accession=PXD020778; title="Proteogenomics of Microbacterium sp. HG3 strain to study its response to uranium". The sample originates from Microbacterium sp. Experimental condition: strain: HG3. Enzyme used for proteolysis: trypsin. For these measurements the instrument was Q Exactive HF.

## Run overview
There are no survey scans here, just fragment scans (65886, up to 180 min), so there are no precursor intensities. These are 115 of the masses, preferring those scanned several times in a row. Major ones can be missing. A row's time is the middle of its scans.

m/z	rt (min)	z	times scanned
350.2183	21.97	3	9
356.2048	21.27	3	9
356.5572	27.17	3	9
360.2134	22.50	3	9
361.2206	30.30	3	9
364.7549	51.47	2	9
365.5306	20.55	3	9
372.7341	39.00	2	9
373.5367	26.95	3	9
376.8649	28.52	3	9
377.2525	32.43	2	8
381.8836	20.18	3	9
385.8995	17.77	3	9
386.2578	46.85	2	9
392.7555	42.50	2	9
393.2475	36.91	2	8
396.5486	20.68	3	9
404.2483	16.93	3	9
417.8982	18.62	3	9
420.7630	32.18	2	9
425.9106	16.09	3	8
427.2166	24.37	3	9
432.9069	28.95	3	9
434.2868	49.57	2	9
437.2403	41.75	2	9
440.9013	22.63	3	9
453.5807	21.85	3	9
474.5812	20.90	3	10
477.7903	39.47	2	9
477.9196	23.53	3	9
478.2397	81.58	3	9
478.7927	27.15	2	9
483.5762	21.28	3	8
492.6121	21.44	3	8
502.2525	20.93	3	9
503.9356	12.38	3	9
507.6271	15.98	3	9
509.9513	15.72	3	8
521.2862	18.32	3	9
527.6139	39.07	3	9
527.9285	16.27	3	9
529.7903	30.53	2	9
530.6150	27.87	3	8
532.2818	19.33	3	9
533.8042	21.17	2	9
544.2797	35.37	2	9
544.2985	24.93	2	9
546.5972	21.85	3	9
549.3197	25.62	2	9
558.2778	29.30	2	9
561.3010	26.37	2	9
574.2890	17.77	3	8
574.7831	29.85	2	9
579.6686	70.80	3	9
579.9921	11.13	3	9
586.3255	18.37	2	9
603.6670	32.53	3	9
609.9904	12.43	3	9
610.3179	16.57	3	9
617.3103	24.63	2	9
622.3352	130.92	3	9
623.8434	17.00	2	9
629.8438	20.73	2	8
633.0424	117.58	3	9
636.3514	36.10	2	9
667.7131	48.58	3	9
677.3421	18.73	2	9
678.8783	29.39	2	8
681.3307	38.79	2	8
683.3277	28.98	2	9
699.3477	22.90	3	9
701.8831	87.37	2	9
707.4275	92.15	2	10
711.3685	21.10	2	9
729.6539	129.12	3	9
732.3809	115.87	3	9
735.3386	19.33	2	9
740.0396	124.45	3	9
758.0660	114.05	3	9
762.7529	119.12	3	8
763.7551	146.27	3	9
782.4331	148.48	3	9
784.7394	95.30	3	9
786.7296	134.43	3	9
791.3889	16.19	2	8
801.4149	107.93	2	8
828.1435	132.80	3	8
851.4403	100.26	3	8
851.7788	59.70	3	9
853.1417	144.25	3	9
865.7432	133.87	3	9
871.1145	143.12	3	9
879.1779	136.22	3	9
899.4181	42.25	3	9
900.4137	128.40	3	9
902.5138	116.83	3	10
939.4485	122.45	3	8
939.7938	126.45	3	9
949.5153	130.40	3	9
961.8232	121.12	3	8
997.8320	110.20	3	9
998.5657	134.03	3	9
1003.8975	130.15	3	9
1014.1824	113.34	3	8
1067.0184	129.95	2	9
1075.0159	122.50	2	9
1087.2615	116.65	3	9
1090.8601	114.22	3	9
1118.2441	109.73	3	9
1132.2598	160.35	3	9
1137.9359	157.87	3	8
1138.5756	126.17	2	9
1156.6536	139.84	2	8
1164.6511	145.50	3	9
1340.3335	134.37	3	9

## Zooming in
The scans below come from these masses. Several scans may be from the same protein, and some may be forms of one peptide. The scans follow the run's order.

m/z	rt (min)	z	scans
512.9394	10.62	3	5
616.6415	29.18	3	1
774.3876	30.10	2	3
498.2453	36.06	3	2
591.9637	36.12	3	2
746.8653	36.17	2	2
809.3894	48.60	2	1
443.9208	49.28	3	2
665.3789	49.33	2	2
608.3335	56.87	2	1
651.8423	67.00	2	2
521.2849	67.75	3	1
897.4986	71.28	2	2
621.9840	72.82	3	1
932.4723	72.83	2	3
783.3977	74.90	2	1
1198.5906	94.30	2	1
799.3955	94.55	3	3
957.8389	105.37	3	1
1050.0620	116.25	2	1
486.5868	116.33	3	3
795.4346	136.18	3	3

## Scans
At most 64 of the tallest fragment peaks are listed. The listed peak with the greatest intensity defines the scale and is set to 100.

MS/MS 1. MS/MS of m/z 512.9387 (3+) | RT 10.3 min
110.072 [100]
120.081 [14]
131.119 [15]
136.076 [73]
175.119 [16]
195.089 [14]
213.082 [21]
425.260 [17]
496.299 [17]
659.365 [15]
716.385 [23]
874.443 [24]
Top hit: IQHGGGIGTGYAHIR - 90%
Marked peaks:
110.072 [100] = immonium H
120.081 [14] = ?
131.119 [15] = ?
136.076 [73] = immonium Y
175.119 [16] = y1
195.089 [14] = internal-HG
213.082 [21] = ?
425.260 [17] = y3
496.299 [17] = y4
659.365 [15] = y5
716.385 [23] = y6
874.443 [24] = y8

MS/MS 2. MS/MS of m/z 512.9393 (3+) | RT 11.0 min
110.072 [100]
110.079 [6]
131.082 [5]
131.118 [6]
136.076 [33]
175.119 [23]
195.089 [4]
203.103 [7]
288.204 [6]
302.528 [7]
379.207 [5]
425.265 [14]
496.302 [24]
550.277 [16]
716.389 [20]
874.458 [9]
The same precursor as scan 1. Shared peaks include that scan's y1, y3, y4, y6 and y8.
Top hit: IQHGGGIGTGYAHIR - 99%
Marked peaks:
110.072 [100] = immonium H
110.079 [6] = ?
131.082 [5] = ?
131.118 [6] = ?
136.076 [33] = immonium Y
175.119 [23] = y1
195.089 [4] = internal-HG
203.103 [7] = ?
288.204 [6] = y2
302.528 [7] = ?
379.207 [5] = b3
425.265 [14] = y3
496.302 [24] = y4
550.277 [16] = b6
716.389 [20] = y6
874.458 [9] = y8

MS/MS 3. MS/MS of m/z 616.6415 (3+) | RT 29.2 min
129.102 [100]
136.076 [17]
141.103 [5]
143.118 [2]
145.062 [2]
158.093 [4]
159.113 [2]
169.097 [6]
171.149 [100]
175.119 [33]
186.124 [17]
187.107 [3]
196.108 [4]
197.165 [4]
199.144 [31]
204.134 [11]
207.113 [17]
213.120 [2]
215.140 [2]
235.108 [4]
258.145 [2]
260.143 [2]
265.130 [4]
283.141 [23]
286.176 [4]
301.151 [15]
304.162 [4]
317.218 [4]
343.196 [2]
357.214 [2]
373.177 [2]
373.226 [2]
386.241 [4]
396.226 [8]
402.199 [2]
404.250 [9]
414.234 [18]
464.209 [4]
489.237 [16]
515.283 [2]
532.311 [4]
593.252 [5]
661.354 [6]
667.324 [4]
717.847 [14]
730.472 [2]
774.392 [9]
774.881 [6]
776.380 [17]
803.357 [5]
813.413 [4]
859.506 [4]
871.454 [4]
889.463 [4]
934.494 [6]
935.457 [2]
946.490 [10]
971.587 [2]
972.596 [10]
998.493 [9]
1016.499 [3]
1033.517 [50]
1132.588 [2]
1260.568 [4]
Top hit: DGKITGIADIRDESSDR - 99%
Protein: DNA gyrase subunit A (gyrA, A0ACD4B600, Microbacterium maritypicum)
Marked peaks:
129.102 [100] = ?
136.076 [17] = ?
141.103 [5] = ?
143.118 [2] = ?
145.062 [2] = a2
158.093 [4] = y1-NH3
159.113 [2] = ?
169.097 [6] = ?
171.149 [100] = ?
175.119 [33] = y1
186.124 [17] = ?
187.107 [3] = ?
196.108 [4] = ?
197.165 [4] = ?
199.144 [31] = ?
204.134 [11] = ?
207.113 [17] = ?
213.120 [2] = ?
215.140 [2] = ?
235.108 [4] = ?
258.145 [2] = b5^2+
260.143 [2] = ?
265.130 [4] = ?
283.141 [23] = b3-H2O
286.176 [4] = ?
301.151 [15] = b3
304.162 [4] = ?
317.218 [4] = ?
343.196 [2] = b7^2+
357.214 [2] = ?
373.177 [2] = ?
373.226 [2] = ?
386.241 [4] = a4
396.226 [8] = b4-H2O
402.199 [2] = ?
404.250 [9] = ?
414.234 [18] = b4
464.209 [4] = y4
489.237 [16] = y8^2+
515.283 [2] = b5
532.311 [4] = ?
593.252 [5] = y5
661.354 [6] = ?
667.324 [4] = y12^2+
717.847 [14] = y13^2+
730.472 [2] = ?
774.392 [9] = y14^2+
774.881 [6] = ?
776.380 [17] = ?
803.357 [5] = ?
813.413 [4] = ?
859.506 [4] = ?
871.454 [4] = b9
889.463 [4] = ?
934.494 [6] = ?
935.457 [2] = ?
946.490 [10] = ?
971.587 [2] = ?
972.596 [10] = ?
998.493 [9] = ?
1016.499 [3] = ?
1033.517 [50] = ?
1132.588 [2] = ?
1260.568 [4] = ?

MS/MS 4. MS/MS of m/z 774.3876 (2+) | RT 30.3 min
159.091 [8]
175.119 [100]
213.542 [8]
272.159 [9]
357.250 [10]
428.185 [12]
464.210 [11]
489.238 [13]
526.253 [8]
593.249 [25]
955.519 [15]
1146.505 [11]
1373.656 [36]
Against scan 3, the neutral mass is about 300.14 Da lighter. Shared peaks include scan 3's y1, y4, y5 and y8^2+.
Top hit: ITGIADIRDESSDR - 90%
Protein: DNA gyrase subunit A (gyrA, A0ACD4B600, Microbacterium maritypicum)
Marked peaks:
159.091 [8] = ?
175.119 [100] = y1
213.542 [8] = ?
272.159 [9] = b3
357.250 [10] = ?
428.185 [12] = ?
464.210 [11] = y4
489.238 [13] = y8^2+
526.253 [8] = ?
593.249 [25] = y5
955.519 [15] = b9
1146.505 [11] = y10-NH3
1373.656 [36] = b13

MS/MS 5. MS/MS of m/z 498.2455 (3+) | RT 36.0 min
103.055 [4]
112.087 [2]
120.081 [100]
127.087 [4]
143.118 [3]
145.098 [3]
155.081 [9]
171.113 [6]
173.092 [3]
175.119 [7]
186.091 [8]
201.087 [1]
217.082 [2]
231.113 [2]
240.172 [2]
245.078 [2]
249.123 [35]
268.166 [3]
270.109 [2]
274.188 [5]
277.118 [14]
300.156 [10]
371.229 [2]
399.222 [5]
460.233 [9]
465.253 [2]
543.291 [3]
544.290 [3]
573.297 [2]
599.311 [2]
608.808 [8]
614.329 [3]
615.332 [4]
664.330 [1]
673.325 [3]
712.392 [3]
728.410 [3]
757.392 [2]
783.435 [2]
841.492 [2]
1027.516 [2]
Top hit: FEATDEALRPMGR - 99%
Protein: DNA gyrase subunit A (gyrA, A0ACD4B600, Microbacterium maritypicum)
Marked peaks:
103.055 [4] = ?
112.087 [2] = immonium R-NH3
120.081 [100] = immonium F
127.087 [4] = ?
143.118 [3] = ?
145.098 [3] = internal-AT-CO
155.081 [9] = internal-AT-H2O
171.113 [6] = ?
173.092 [3] = internal-AT
175.119 [7] = y1
186.091 [8] = ?
201.087 [1] = internal-EA
217.082 [2] = internal-TD
231.113 [2] = ?
240.172 [2] = ?
245.078 [2] = internal-DE
249.123 [35] = a2
268.166 [3] = ?
270.109 [2] = ?
274.188 [5] = ?
277.118 [14] = b2
300.156 [10] = y5-NH3^2+
371.229 [2] = ?
399.222 [5] = ?
460.233 [9] = y4
465.253 [2] = y8^2+
543.291 [3] = ?
544.290 [3] = ?
573.297 [2] = y10^2+
599.311 [2] = y5-NH3
608.808 [8] = y11^2+
614.329 [3] = ?
615.332 [4] = ?
664.330 [1] = y12-H2O^2+
673.325 [3] = y12^2+
712.392 [3] = y6-NH3
728.410 [3] = ?
757.392 [2] = ?
783.435 [2] = y7-NH3
841.492 [2] = ?
1027.516 [2] = ?

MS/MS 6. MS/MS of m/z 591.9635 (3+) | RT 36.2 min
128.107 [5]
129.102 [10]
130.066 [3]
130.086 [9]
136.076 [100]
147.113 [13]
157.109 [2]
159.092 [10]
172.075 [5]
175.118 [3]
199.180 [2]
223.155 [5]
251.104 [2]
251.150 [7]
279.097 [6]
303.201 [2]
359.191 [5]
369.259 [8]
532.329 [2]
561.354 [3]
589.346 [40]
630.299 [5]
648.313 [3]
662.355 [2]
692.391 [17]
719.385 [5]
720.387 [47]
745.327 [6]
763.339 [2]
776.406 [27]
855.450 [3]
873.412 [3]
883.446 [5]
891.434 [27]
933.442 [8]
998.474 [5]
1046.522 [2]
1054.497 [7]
Top hit: RVIYGMYDGGFRPDK - 99%
Protein: DNA gyrase subunit A (gyrA, A0ACD4B600, Microbacterium maritypicum)
Marked peaks:
128.107 [5] = ?
129.102 [10] = y1-H2O
130.066 [3] = ?
130.086 [9] = y1-NH3
136.076 [100] = immonium Y
147.113 [13] = y1
157.109 [2] = ?
159.092 [10] = ?
172.075 [5] = ?
175.118 [3] = ?
199.180 [2] = ?
223.155 [5] = ?
251.104 [2] = internal-YD-CO
251.150 [7] = ?
279.097 [6] = internal-YD
303.201 [2] = ?
359.191 [5] = y3
369.259 [8] = b3
532.329 [2] = b4
561.354 [3] = a5
589.346 [40] = b5
630.299 [5] = b11^2+
648.313 [3] = ?
662.355 [2] = y5
692.391 [17] = a6
719.385 [5] = y6
720.387 [47] = b6
745.327 [6] = ?
763.339 [2] = ?
776.406 [27] = y7
855.450 [3] = a7
873.412 [3] = y8-H2O
883.446 [5] = b7
891.434 [27] = y8
933.442 [8] = ?
998.474 [5] = b8
1046.522 [2] = ?
1054.497 [7] = y9

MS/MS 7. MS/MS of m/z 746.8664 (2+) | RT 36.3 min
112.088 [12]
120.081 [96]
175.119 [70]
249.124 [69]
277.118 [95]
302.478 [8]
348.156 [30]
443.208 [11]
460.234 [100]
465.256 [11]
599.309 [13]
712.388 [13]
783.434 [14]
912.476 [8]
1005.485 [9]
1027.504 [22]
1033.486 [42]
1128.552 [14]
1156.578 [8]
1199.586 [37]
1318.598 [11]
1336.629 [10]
The same neutral mass as scan 5, in a different charge state and at about the same time. Shared peaks include scan 5's b2, y1, y4 and y8^2+.
Top hit: FEATDEALRPMGR - 90%
Protein: DNA gyrase subunit A (gyrA, A0ACD4B600, Microbacterium maritypicum)
Marked peaks:
112.088 [12] = immonium R-NH3
120.081 [96] = immonium F
175.119 [70] = y1
249.124 [69] = a2
277.118 [95] = b2
302.478 [8] = ?
348.156 [30] = b3
443.208 [11] = y4-NH3
460.234 [100] = y4
465.256 [11] = y8^2+
599.309 [13] = y5-NH3
712.388 [13] = y6-NH3
783.434 [14] = y7-NH3
912.476 [8] = y8-NH3
1005.485 [9] = ?
1027.504 [22] = y9-NH3
1033.486 [42] = b9
1128.552 [14] = y10-NH3
1156.578 [8] = ?
1199.586 [37] = y11-NH3
1318.598 [11] = b12
1336.629 [10] = ?

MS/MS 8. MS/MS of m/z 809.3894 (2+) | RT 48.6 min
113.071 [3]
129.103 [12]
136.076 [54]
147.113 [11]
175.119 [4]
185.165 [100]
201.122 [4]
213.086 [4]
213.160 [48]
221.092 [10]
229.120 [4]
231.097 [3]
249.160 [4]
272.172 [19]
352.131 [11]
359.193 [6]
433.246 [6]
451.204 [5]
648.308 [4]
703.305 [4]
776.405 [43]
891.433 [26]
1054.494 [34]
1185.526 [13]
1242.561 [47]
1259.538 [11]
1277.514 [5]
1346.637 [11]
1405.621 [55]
Against scan 6, this peptide measures about 156.10 Da lighter. The peaks in common include that scan's y1, y3, y7, y8 and y9. Shifted by that mass: that scan's b3 to 213.160 (b2 here), b5 to 433.246 (b4 here).
Top hit: VIYGMYDGGFRPDK - 99%
Protein: DNA gyrase subunit A (gyrA, A0ACD4B600, Microbacterium maritypicum)
Marked peaks:
113.071 [3] = ?
129.103 [12] = y1-H2O
136.076 [54] = immonium Y
147.113 [11] = y1
175.119 [4] = ?
185.165 [100] = a2
201.122 [4] = ?
213.086 [4] = internal-PD
213.160 [48] = b2
221.092 [10] = internal-YG
229.120 [4] = ?
231.097 [3] = ?
249.160 [4] = ?
272.172 [19] = ?
352.131 [11] = internal-YGM
359.193 [6] = y3
433.246 [6] = b4
451.204 [5] = ?
648.308 [4] = ?
703.305 [4] = ?
776.405 [43] = y7
891.433 [26] = y8
1054.494 [34] = y9
1185.526 [13] = y10
1242.561 [47] = y11
1259.538 [11] = ?
1277.514 [5] = ?
1346.637 [11] = ?
1405.621 [55] = y12

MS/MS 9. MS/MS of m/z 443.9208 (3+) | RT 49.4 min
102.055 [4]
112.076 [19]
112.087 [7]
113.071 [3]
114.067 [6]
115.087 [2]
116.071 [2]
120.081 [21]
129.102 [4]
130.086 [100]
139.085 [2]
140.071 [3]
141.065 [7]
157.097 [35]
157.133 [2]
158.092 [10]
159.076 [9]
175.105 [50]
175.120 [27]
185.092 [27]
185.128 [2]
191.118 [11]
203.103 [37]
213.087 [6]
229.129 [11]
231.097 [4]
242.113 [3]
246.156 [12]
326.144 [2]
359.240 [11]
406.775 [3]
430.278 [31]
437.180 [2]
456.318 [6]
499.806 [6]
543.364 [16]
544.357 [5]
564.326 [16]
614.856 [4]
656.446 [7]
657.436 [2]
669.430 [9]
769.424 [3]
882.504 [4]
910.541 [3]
Top hit: TTEADRILAIAR - 99%
Protein: DNA gyrase subunit A (gyrA, A0ACD4B600, Microbacterium maritypicum)
Marked peaks:
102.055 [4] = immonium E
112.076 [19] = ?
112.087 [7] = immonium R-NH3
113.071 [3] = ?
114.067 [6] = ?
115.087 [2] = ?
116.071 [2] = ?
120.081 [21] = ?
129.102 [4] = ?
130.086 [100] = ?
139.085 [2] = ?
140.071 [3] = ?
141.065 [7] = ?
157.097 [35] = ?
157.133 [2] = internal-LA-CO
158.092 [10] = y1-NH3
159.076 [9] = ?
175.105 [50] = a2
175.120 [27] = y1
185.092 [27] = b2-H2O
185.128 [2] = internal-LA
191.118 [11] = ?
203.103 [37] = b2
213.087 [6] = internal-TE-H2O
229.129 [11] = y2-NH3
231.097 [4] = internal-TE
242.113 [3] = ?
246.156 [12] = y2
326.144 [2] = ?
359.240 [11] = y3
406.775 [3] = y7^2+
430.278 [31] = y4
437.180 [2] = ?
456.318 [6] = ?
499.806 [6] = y9^2+
543.364 [16] = y5
544.357 [5] = ?
564.326 [16] = y10^2+
614.856 [4] = y11^2+
656.446 [7] = y6
657.436 [2] = ?
669.430 [9] = ?
769.424 [3] = ?
882.504 [4] = ?
910.541 [3] = y8-NH3

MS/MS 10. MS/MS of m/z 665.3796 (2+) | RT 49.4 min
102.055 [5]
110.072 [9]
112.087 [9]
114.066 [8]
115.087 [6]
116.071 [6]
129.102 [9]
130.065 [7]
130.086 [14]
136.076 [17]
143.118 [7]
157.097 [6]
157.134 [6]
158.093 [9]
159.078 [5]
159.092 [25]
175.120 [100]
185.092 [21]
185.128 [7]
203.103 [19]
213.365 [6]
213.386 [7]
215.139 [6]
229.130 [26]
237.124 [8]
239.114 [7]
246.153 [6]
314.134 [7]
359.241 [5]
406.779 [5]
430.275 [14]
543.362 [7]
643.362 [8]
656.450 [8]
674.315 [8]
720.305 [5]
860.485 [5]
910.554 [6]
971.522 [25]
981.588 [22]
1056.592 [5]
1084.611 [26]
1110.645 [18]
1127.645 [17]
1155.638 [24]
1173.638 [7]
The same neutral mass as scan 9, at another charge and at about the same time. Recurring here: scan 9's b2, y1, y2, y3, y4, y5, y6 and y7^2+.
Top hit: TTEADRILAIAR - 99%
Protein: DNA gyrase subunit A (gyrA, A0ACD4B600, Microbacterium maritypicum)
Marked peaks:
102.055 [5] = immonium E
110.072 [9] = ?
112.087 [9] = immonium R-NH3
114.066 [8] = ?
115.087 [6] = ?
116.071 [6] = ?
129.102 [9] = ?
130.065 [7] = ?
130.086 [14] = ?
136.076 [17] = ?
143.118 [7] = ?
157.097 [6] = ?
157.134 [6] = internal-LA-CO
158.093 [9] = y1-NH3
159.078 [5] = ?
159.092 [25] = ?
175.120 [100] = y1
185.092 [21] = b2-H2O
185.128 [7] = internal-LA
203.103 [19] = b2
213.365 [6] = ?
213.386 [7] = ?
215.139 [6] = ?
229.130 [26] = y2-NH3
237.124 [8] = ?
239.114 [7] = ?
246.153 [6] = y2
314.134 [7] = b3-H2O
359.241 [5] = y3
406.779 [5] = y7^2+
430.275 [14] = y4
543.362 [7] = y5
643.362 [8] = ?
656.450 [8] = y6
674.315 [8] = b6
720.305 [5] = ?
860.485 [5] = ?
910.554 [6] = y8-NH3
971.522 [25] = b9
981.588 [22] = y9-NH3
1056.592 [5] = ?
1084.611 [26] = b10
1110.645 [18] = y10-NH3
1127.645 [17] = y10
1155.638 [24] = b11
1173.638 [7] = ?

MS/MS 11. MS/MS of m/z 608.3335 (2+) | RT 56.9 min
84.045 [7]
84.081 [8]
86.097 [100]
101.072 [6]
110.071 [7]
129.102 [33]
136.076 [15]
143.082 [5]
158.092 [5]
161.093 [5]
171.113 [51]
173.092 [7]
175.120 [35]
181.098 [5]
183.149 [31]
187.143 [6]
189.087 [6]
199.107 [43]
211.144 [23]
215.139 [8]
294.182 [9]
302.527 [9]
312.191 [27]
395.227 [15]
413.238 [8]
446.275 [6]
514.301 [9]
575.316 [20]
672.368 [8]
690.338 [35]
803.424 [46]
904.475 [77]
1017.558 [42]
Top hit: TPLTIDELASR - 95% / TPLTIDDLATR - 5%
More than one peptide fits the precursor and some of the fragments.
Marked peaks, taking the likeliest candidate:
84.045 [7] = immonium E-H2O
84.081 [8] = ?
86.097 [100] = immonium L/I
101.072 [6] = ?
110.071 [7] = ?
129.102 [33] = ?
136.076 [15] = ?
143.082 [5] = ?
158.092 [5] = y1-NH3
161.093 [5] = ?
171.113 [51] = a2
173.092 [7] = ?
175.120 [35] = y1
181.098 [5] = b2-H2O
183.149 [31] = internal-PL-CO
187.143 [6] = internal-LT-CO
189.087 [6] = ?
199.107 [43] = b2
211.144 [23] = internal-PL
215.139 [8] = internal-LT
294.182 [9] = b3-H2O
302.527 [9] = ?
312.191 [27] = b3
395.227 [15] = b4-H2O
413.238 [8] = b4
446.275 [6] = y4
514.301 [9] = ?
575.316 [20] = y5
672.368 [8] = ?
690.338 [35] = y6
803.424 [46] = y7
904.475 [77] = y8
1017.558 [42] = y9

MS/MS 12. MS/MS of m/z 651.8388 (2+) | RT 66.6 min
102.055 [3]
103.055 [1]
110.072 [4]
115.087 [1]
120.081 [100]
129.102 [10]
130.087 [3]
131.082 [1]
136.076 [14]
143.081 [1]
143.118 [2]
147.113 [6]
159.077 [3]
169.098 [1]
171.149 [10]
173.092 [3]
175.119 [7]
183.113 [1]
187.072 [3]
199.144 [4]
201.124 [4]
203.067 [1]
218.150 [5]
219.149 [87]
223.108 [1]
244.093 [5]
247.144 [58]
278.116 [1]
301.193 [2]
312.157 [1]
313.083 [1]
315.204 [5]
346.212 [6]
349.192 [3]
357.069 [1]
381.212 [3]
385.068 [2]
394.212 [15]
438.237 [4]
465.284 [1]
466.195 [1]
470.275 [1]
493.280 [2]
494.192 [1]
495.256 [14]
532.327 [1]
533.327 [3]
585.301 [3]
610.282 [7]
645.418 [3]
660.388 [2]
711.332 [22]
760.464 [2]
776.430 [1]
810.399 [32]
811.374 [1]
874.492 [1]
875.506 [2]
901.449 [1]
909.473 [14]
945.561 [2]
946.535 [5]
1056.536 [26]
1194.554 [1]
Top hit: FVFVVTDGGYAK - 99%
Protein: DNA gyrase subunit A (gyrA, A0ACD4B600, Microbacterium maritypicum)
Marked peaks:
102.055 [3] = ?
103.055 [1] = ?
110.072 [4] = ?
115.087 [1] = ?
120.081 [100] = immonium F
129.102 [10] = y1-H2O
130.087 [3] = y1-NH3
131.082 [1] = ?
136.076 [14] = immonium Y
143.081 [1] = ?
143.118 [2] = ?
147.113 [6] = y1
159.077 [3] = ?
169.098 [1] = ?
171.149 [10] = internal-VV-CO
173.092 [3] = ?
175.119 [7] = ?
183.113 [1] = ?
187.072 [3] = ?
199.144 [4] = internal-VV
201.124 [4] = y2-NH3
203.067 [1] = ?
218.150 [5] = y2
219.149 [87] = a2
223.108 [1] = ?
244.093 [5] = ?
247.144 [58] = b2
278.116 [1] = internal-GGY
301.193 [2] = ?
312.157 [1] = ?
313.083 [1] = ?
315.204 [5] = ?
346.212 [6] = internal-VFV
349.192 [3] = ?
357.069 [1] = ?
381.212 [3] = y3
385.068 [2] = ?
394.212 [15] = b3
438.237 [4] = y4
465.284 [1] = a4
466.195 [1] = ?
470.275 [1] = ?
493.280 [2] = b4
494.192 [1] = ?
495.256 [14] = y5
532.327 [1] = ?
533.327 [3] = ?
585.301 [3] = ?
610.282 [7] = y6
645.418 [3] = ?
660.388 [2] = ?
711.332 [22] = y7
760.464 [2] = ?
776.430 [1] = ?
810.399 [32] = y8
811.374 [1] = ?
874.492 [1] = ?
875.506 [2] = ?
901.449 [1] = ?
909.473 [14] = y9
945.561 [2] = ?
946.535 [5] = ?
1056.536 [26] = y10
1194.554 [1] = ?

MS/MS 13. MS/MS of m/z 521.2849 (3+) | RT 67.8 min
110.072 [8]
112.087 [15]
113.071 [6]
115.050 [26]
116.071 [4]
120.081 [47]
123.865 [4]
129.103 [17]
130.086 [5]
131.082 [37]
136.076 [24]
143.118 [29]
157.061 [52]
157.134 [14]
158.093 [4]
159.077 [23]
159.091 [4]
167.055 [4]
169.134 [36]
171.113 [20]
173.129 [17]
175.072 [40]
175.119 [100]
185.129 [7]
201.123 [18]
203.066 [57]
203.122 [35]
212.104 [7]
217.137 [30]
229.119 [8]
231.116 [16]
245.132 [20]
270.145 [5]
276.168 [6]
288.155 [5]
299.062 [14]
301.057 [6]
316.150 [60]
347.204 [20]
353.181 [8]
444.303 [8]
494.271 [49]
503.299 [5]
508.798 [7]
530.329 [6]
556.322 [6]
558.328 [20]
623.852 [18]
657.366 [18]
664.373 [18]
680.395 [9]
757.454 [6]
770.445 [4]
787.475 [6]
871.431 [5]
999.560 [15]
Top hit: SDLMVASALTELRR - 99%
Marked peaks:
110.072 [8] = ?
112.087 [15] = immonium R-NH3
113.071 [6] = ?
115.050 [26] = ?
116.071 [4] = ?
120.081 [47] = ?
123.865 [4] = ?
129.103 [17] = ?
130.086 [5] = ?
131.082 [37] = ?
136.076 [24] = ?
143.118 [29] = ?
157.061 [52] = ?
157.134 [14] = ?
158.093 [4] = y1-NH3
159.077 [23] = ?
159.091 [4] = ?
167.055 [4] = ?
169.134 [36] = ?
171.113 [20] = ?
173.129 [17] = ?
175.072 [40] = a2
175.119 [100] = y1
185.129 [7] = ?
201.123 [18] = ?
203.066 [57] = b2
203.122 [35] = ?
212.104 [7] = ?
217.137 [30] = ?
229.119 [8] = ?
231.116 [16] = ?
245.132 [20] = ?
270.145 [5] = ?
276.168 [6] = ?
288.155 [5] = a3
299.062 [14] = ?
301.057 [6] = ?
316.150 [60] = b3
347.204 [20] = ?
353.181 [8] = ?
444.303 [8] = y3
494.271 [49] = ?
503.299 [5] = ?
508.798 [7] = y9^2+
530.329 [6] = ?
556.322 [6] = y4-NH3
558.328 [20] = y10^2+
623.852 [18] = y11^2+
657.366 [18] = y5-NH3
664.373 [18] = ?
680.395 [9] = y12^2+
757.454 [6] = ?
770.445 [4] = y6-NH3
787.475 [6] = y6
871.431 [5] = ?
999.560 [15] = y9-NH3

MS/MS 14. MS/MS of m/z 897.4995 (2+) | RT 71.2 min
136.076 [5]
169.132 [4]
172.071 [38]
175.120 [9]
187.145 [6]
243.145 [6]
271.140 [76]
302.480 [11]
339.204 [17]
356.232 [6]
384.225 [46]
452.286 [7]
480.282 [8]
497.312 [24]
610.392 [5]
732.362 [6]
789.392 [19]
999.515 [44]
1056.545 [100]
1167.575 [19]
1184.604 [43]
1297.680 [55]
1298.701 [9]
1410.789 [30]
Top hit: GNVIILQGPLGGSGEINR - 99%
Marked peaks:
136.076 [5] = ?
169.132 [4] = ?
172.071 [38] = b2
175.120 [9] = y1
187.145 [6] = ?
243.145 [6] = a3
271.140 [76] = b3
302.480 [11] = ?
339.204 [17] = ?
356.232 [6] = a4
384.225 [46] = b4
452.286 [7] = ?
480.282 [8] = b5-NH3
497.312 [24] = b5
610.392 [5] = b6
732.362 [6] = y7
789.392 [19] = y8
999.515 [44] = y10
1056.545 [100] = y11
1167.575 [19] = y12-NH3
1184.604 [43] = y12
1297.680 [55] = y13
1298.701 [9] = ?
1410.789 [30] = y14

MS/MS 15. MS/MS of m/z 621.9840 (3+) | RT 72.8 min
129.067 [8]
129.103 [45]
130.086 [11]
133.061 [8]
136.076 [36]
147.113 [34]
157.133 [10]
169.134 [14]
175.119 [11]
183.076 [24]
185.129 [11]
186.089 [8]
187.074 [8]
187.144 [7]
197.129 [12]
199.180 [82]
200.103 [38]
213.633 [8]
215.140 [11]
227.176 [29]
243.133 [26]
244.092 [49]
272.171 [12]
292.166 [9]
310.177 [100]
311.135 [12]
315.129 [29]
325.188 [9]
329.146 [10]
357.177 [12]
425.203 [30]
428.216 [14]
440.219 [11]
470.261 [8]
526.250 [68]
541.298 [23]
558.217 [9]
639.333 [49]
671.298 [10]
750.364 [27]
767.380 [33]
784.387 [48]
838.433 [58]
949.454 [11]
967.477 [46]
Top hit: IIDQANELEAQITDYK - 99%
Protein: DNA gyrase subunit A (gyrA, A0ACD4B600, Microbacterium maritypicum)
Marked peaks:
129.067 [8] = ?
129.103 [45] = y1-H2O
130.086 [11] = y1-NH3
133.061 [8] = ?
136.076 [36] = immonium Y
147.113 [34] = y1
157.133 [10] = ?
169.134 [14] = ?
175.119 [11] = ?
183.076 [24] = ?
185.129 [11] = ?
186.089 [8] = internal-AN
187.074 [8] = ?
187.144 [7] = internal-IT-CO
197.129 [12] = internal-IT-H2O
199.180 [82] = a2
200.103 [38] = internal-QA
213.633 [8] = ?
215.140 [11] = internal-IT
227.176 [29] = b2
243.133 [26] = internal-EL
244.092 [49] = internal-DQ
272.171 [12] = ?
292.166 [9] = y2-H2O
310.177 [100] = y2
311.135 [12] = internal-EAQ-H2O
315.129 [29] = internal-DQA
325.188 [9] = ?
329.146 [10] = internal-EAQ
357.177 [12] = internal-IDQ
425.203 [30] = y3
428.216 [14] = internal-IDQA
440.219 [11] = ?
470.261 [8] = b4
526.250 [68] = y4
541.298 [23] = b5
558.217 [9] = ?
639.333 [49] = y5
671.298 [10] = ?
750.364 [27] = y6-NH3
767.380 [33] = ?
784.387 [48] = b7
838.433 [58] = y7
949.454 [11] = ?
967.477 [46] = y8

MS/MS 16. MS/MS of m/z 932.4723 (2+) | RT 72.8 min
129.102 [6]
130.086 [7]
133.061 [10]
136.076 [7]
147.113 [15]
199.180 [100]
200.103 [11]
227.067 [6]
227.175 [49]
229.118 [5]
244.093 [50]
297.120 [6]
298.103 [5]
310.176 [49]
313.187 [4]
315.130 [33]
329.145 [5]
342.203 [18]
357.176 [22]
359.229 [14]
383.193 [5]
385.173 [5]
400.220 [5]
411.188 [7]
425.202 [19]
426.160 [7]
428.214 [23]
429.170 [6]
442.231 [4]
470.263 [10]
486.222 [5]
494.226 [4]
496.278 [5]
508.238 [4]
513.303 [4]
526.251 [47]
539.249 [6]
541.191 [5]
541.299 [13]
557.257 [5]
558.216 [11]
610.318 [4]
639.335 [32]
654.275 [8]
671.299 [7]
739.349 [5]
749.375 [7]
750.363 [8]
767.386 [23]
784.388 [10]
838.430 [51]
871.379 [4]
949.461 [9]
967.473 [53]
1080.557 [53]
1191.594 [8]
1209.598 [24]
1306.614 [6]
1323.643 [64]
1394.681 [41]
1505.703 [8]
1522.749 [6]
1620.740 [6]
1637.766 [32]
Same neutral mass as scan 15, in a different charge state and at about the same time. Recurring here: scan 15's b7, y1, y2, y3, y4, y5, y7 and y8.
Top hit: IIDQANELEAQITDYK - 99%
Protein: DNA gyrase subunit A (gyrA, A0ACD4B600, Microbacterium maritypicum)
Marked peaks:
129.102 [6] = y1-H2O
130.086 [7] = y1-NH3
133.061 [10] = ?
136.076 [7] = immonium Y
147.113 [15] = y1
199.180 [100] = a2
200.103 [11] = internal-QA
227.067 [6] = ?
227.175 [49] = b2
229.118 [5] = internal-ID
244.093 [50] = internal-DQ
297.120 [6] = ?
298.103 [5] = ?
310.176 [49] = y2
313.187 [4] = internal-AQI
315.130 [33] = internal-DQA
329.145 [5] = internal-EAQ
342.203 [18] = b3
357.176 [22] = internal-IDQ
359.229 [14] = ?
383.193 [5] = ?
385.173 [5] = ?
400.220 [5] = ?
411.188 [7] = ?
425.202 [19] = y3
426.160 [7] = ?
428.214 [23] = internal-IDQA
429.170 [6] = internal-DQAN
442.231 [4] = internal-LEAQ
470.263 [10] = b4
486.222 [5] = internal-NELE
494.226 [4] = ?
496.278 [5] = ?
508.238 [4] = y4-H2O
513.303 [4] = a5
526.251 [47] = y4
539.249 [6] = ?
541.191 [5] = ?
541.299 [13] = b5
557.257 [5] = ?
558.216 [11] = ?
610.318 [4] = ?
639.335 [32] = y5
654.275 [8] = ?
671.299 [7] = ?
739.349 [5] = ?
749.375 [7] = ?
750.363 [8] = y6-NH3
767.386 [23] = ?
784.388 [10] = b7
838.430 [51] = y7
871.379 [4] = ?
949.461 [9] = y8-H2O
967.473 [53] = y8
1080.557 [53] = y9
1191.594 [8] = y10-H2O
1209.598 [24] = y10
1306.614 [6] = y11-NH3
1323.643 [64] = y11
1394.681 [41] = y12
1505.703 [8] = y13-NH3
1522.749 [6] = y13
1620.740 [6] = y14-NH3
1637.766 [32] = y14

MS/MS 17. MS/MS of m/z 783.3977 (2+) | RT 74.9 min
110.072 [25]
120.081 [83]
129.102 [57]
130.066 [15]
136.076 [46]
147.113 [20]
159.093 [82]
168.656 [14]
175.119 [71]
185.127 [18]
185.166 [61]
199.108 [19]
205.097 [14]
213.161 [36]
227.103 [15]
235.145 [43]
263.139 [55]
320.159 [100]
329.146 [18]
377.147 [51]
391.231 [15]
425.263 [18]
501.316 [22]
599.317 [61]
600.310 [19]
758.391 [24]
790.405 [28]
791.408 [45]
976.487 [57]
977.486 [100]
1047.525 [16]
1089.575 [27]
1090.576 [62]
Top hit: FGGDVLWSSDAGVVR at M+1 - 99%
Marked peaks:
110.072 [25] = ?
120.081 [83] = immonium F
129.102 [57] = ?
130.066 [15] = ?
136.076 [46] = ?
147.113 [20] = ?
159.093 [82] = immonium W
168.656 [14] = ?
175.119 [71] = y1
185.127 [18] = ?
185.166 [61] = ?
199.108 [19] = ?
205.097 [14] = b2
213.161 [36] = ?
227.103 [15] = ?
235.145 [43] = ?
263.139 [55] = ?
320.159 [100] = ?
329.146 [18] = internal-GGDV
377.147 [51] = b4
391.231 [15] = ?
425.263 [18] = ?
501.316 [22] = y5
599.317 [61] = y6-NH3
600.310 [19] = ?
758.391 [24] = ?
790.405 [28] = y8
791.408 [45] = y8 iso1
976.487 [57] = y9
977.486 [100] = y9 iso1
1047.525 [16] = ?
1089.575 [27] = y10
1090.576 [62] = y10 iso1

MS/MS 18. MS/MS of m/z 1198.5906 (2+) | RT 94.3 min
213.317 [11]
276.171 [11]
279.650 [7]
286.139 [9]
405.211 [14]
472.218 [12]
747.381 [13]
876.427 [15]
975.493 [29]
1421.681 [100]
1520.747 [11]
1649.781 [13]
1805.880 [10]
Top hit: FKEWGVEVPTTLDEMSALTDK - 90%
Marked peaks:
213.317 [11] = ?
276.171 [11] = b2
279.650 [7] = ?
286.139 [9] = internal-GVE
405.211 [14] = b3
472.218 [12] = internal-EWGV
747.381 [13] = b6
876.427 [15] = b7
975.493 [29] = b8
1421.681 [100] = y13
1520.747 [11] = y14
1649.781 [13] = y15
1805.880 [10] = y17

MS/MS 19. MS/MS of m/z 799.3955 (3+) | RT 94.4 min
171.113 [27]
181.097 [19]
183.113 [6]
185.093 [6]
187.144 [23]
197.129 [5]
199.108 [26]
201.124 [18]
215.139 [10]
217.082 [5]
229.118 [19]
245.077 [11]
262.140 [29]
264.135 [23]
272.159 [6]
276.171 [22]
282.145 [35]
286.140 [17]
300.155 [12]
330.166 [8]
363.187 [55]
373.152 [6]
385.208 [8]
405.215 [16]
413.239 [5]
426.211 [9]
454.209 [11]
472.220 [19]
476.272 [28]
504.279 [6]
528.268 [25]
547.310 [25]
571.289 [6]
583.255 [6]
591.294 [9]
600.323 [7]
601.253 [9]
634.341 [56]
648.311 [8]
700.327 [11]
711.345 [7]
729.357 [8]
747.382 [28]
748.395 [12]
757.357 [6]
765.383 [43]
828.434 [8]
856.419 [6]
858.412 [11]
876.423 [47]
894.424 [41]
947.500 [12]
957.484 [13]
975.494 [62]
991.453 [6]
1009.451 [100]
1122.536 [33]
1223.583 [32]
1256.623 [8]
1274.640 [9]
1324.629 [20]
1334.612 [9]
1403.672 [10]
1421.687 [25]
Same neutral mass as scan 18, in a different charge state and at about the same time. Shared peaks include that scan's b2, b3, b6, b7, b8 and y13.
Top hit: FKEWGVEVPTTLDEMSALTDK - 99%
Marked peaks:
171.113 [27] = internal-PT-CO
181.097 [19] = internal-PT-H2O
183.113 [6] = ?
185.093 [6] = ?
187.144 [23] = internal-TL-CO
197.129 [5] = internal-VP
199.108 [26] = internal-PT
201.124 [18] = internal-VE-CO
215.139 [10] = internal-TL
217.082 [5] = internal-TD
229.118 [19] = internal-VE
245.077 [11] = internal-DE
262.140 [29] = y2
264.135 [23] = ?
272.159 [6] = internal-SAL
276.171 [22] = b2
282.145 [35] = internal-PTT-H2O
286.140 [17] = internal-GVE
300.155 [12] = internal-PTT
330.166 [8] = internal-TLD
363.187 [55] = y3
373.152 [6] = internal-EWG
385.208 [8] = internal-GVEV
405.215 [16] = b3
413.239 [5] = internal-PTTL
426.211 [9] = ?
454.209 [11] = ?
472.220 [19] = internal-EWGV
476.272 [28] = y4
504.279 [6] = ?
528.268 [25] = b9-NH3^2+
547.310 [25] = y5
571.289 [6] = ?
583.255 [6] = ?
591.294 [9] = b4
600.323 [7] = ?
601.253 [9] = ?
634.341 [56] = y6
648.311 [8] = b5
700.327 [11] = ?
711.345 [7] = y13^2+
729.357 [8] = ?
747.382 [28] = b6
748.395 [12] = ?
757.357 [6] = ?
765.383 [43] = y7
828.434 [8] = ?
856.419 [6] = ?
858.412 [11] = b7-H2O
876.423 [47] = b7
894.424 [41] = y8
947.500 [12] = a8
957.484 [13] = b8-H2O
975.494 [62] = b8
991.453 [6] = ?
1009.451 [100] = y9
1122.536 [33] = y10
1223.583 [32] = y11
1256.623 [8] = b11-H2O
1274.640 [9] = b11
1324.629 [20] = y12
1334.612 [9] = ?
1403.672 [10] = y13-H2O
1421.687 [25] = y13

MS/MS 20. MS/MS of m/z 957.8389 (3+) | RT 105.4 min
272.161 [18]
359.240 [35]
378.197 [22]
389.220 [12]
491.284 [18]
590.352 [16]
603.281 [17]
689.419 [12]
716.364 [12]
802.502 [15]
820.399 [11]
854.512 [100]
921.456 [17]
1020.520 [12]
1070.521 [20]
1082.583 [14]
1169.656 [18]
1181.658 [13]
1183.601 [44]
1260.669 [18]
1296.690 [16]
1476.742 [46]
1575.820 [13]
Top hit: LNDDRGTLAGGLIVSEDDEVLVVLSSGK - 90%
Protein: DNA gyrase subunit A (gyrA, A0ACD4B600, Microbacterium maritypicum)
Marked peaks:
272.161 [18] = ?
359.240 [35] = ?
378.197 [22] = y4
389.220 [12] = ?
491.284 [18] = y5
590.352 [16] = y6
603.281 [17] = ?
689.419 [12] = y7
716.364 [12] = ?
802.502 [15] = y8
820.399 [11] = ?
854.512 [100] = ?
921.456 [17] = b18^2+
1020.520 [12] = ?
1070.521 [20] = b11
1082.583 [14] = ?
1169.656 [18] = ?
1181.658 [13] = ?
1183.601 [44] = b12
1260.669 [18] = y12
1296.690 [16] = b13
1476.742 [46] = y14
1575.820 [13] = y15
Further peaks fit a co-eluting peptide: LGTYDAIIAAAADRSPDSIDPAVLDALR [z=3] - b3 272.161, y3 359.240, y8 854.512, y11 1169.656

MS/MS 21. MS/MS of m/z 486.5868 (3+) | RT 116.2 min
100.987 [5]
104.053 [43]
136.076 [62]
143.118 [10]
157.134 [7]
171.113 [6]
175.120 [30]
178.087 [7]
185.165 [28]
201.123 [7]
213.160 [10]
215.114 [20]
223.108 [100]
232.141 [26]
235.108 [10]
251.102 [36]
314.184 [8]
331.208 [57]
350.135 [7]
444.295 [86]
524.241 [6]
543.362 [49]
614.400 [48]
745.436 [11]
Top hit: SYLDYAMAVIVGR - 99%
Protein: DNA gyrase subunit A (gyrA, A0ACD4B600, Microbacterium maritypicum)
Marked peaks:
100.987 [5] = ?
104.053 [43] = immonium M
136.076 [62] = immonium Y
143.118 [10] = internal-AV-CO
157.134 [7] = ?
171.113 [6] = internal-AV
175.120 [30] = y1
178.087 [7] = ?
185.165 [28] = internal-VI-CO
201.123 [7] = ?
213.160 [10] = internal-VI
215.114 [20] = y2-NH3
223.108 [100] = a2
232.141 [26] = y2
235.108 [10] = internal-YA
251.102 [36] = b2
314.184 [8] = y3-NH3
331.208 [57] = y3
350.135 [7] = internal-DYA
444.295 [86] = y4
524.241 [6] = ?
543.362 [49] = y5
614.400 [48] = y6
745.436 [11] = y7

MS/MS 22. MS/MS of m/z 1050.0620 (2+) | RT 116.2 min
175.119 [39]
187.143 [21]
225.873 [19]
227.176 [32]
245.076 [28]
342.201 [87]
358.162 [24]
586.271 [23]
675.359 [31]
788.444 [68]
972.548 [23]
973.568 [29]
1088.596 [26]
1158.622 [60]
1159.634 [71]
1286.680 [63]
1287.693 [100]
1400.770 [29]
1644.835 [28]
Top hit: LLDIDEIQ[+0.9840]ADAILQMQLR - 90% / LLDIDEIQADAILQMQLR at M+1 - 5%
The 1 Da shift has two readings: isotope or deamidation.
Protein: DNA gyrase subunit A (gyrA, A0ACD4B600, Microbacterium maritypicum)
Marked peaks, taking the likeliest candidate:
175.119 [39] = y1
187.143 [21] = ?
225.873 [19] = ?
227.176 [32] = b2
245.076 [28] = internal-DE
342.201 [87] = b3
358.162 [24] = internal-IDE
586.271 [23] = ?
675.359 [31] = y5
788.444 [68] = y6
972.548 [23] = y8
973.568 [29] = ?
1088.596 [26] = ?
1158.622 [60] = y10
1159.634 [71] = y10 iso1
1286.680 [63] = ?
1287.693 [100] = y11
1400.770 [29] = y12
1644.835 [28] = y14

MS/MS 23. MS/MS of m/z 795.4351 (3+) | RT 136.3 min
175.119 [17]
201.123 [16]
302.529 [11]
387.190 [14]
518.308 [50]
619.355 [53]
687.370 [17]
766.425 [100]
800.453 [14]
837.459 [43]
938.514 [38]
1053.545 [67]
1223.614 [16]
Top hit: LSSTGAAVLLFTGIDTAFTPVFR - 90%
Marked peaks:
175.119 [17] = y1
201.123 [16] = b2
302.529 [11] = ?
387.190 [14] = internal-TGID
518.308 [50] = y4
619.355 [53] = y5
687.370 [17] = b8
766.425 [100] = y6
800.453 [14] = b9
837.459 [43] = y7
938.514 [38] = y8
1053.545 [67] = y9
1223.614 [16] = ?

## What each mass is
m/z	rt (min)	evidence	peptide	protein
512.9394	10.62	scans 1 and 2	IQHGGGIGTGYAHIR	-
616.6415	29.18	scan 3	DGKITGIADIRDESSDR	gyrA
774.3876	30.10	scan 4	ITGIADIRDESSDR	gyrA
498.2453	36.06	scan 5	FEATDEALRPMGR	gyrA
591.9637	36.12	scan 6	RVIYGMYDGGFRPDK	gyrA
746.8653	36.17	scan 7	FEATDEALRPMGR	gyrA
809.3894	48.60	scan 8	VIYGMYDGGFRPDK	gyrA
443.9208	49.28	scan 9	TTEADRILAIAR	gyrA
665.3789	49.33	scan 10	TTEADRILAIAR	gyrA
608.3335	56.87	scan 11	TPLTIDELASR	-
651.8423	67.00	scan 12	FVFVVTDGGYAK	gyrA
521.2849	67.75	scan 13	SDLMVASALTELRR	-
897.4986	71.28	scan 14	GNVIILQGPLGGSGEINR	-
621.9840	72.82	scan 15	IIDQANELEAQITDYK	gyrA
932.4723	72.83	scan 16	IIDQANELEAQITDYK	gyrA
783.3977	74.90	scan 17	FGGDVLWSSDAGVVR at M+1	-
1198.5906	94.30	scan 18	FKEWGVEVPTTLDEMSALTDK	-
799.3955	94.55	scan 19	FKEWGVEVPTTLDEMSALTDK	-
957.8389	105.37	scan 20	LNDDRGTLAGGLIVSEDDEVLVVLSSGK	gyrA
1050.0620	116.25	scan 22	LLDIDEIQ[+0.9840]ADAILQMQLR	gyrA
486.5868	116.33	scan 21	SYLDYAMAVIVGR	gyrA
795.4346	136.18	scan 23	LSSTGAAVLLFTGIDTAFTPVFR	-

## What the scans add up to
- Scans 3, 4, 5, 6, 7, 8, 9, 10, 12, 15, 16, 20, 21 and 22: 11 peptides of DNA gyrase subunit A (gyrA, A0ACD4B600, Microbacterium maritypicum). These scans cover residues 28-40, 55-69, 293-309, 424-441, 451-466, 684-696, 724-735, 757-784 and 808-819 of its 851 residues.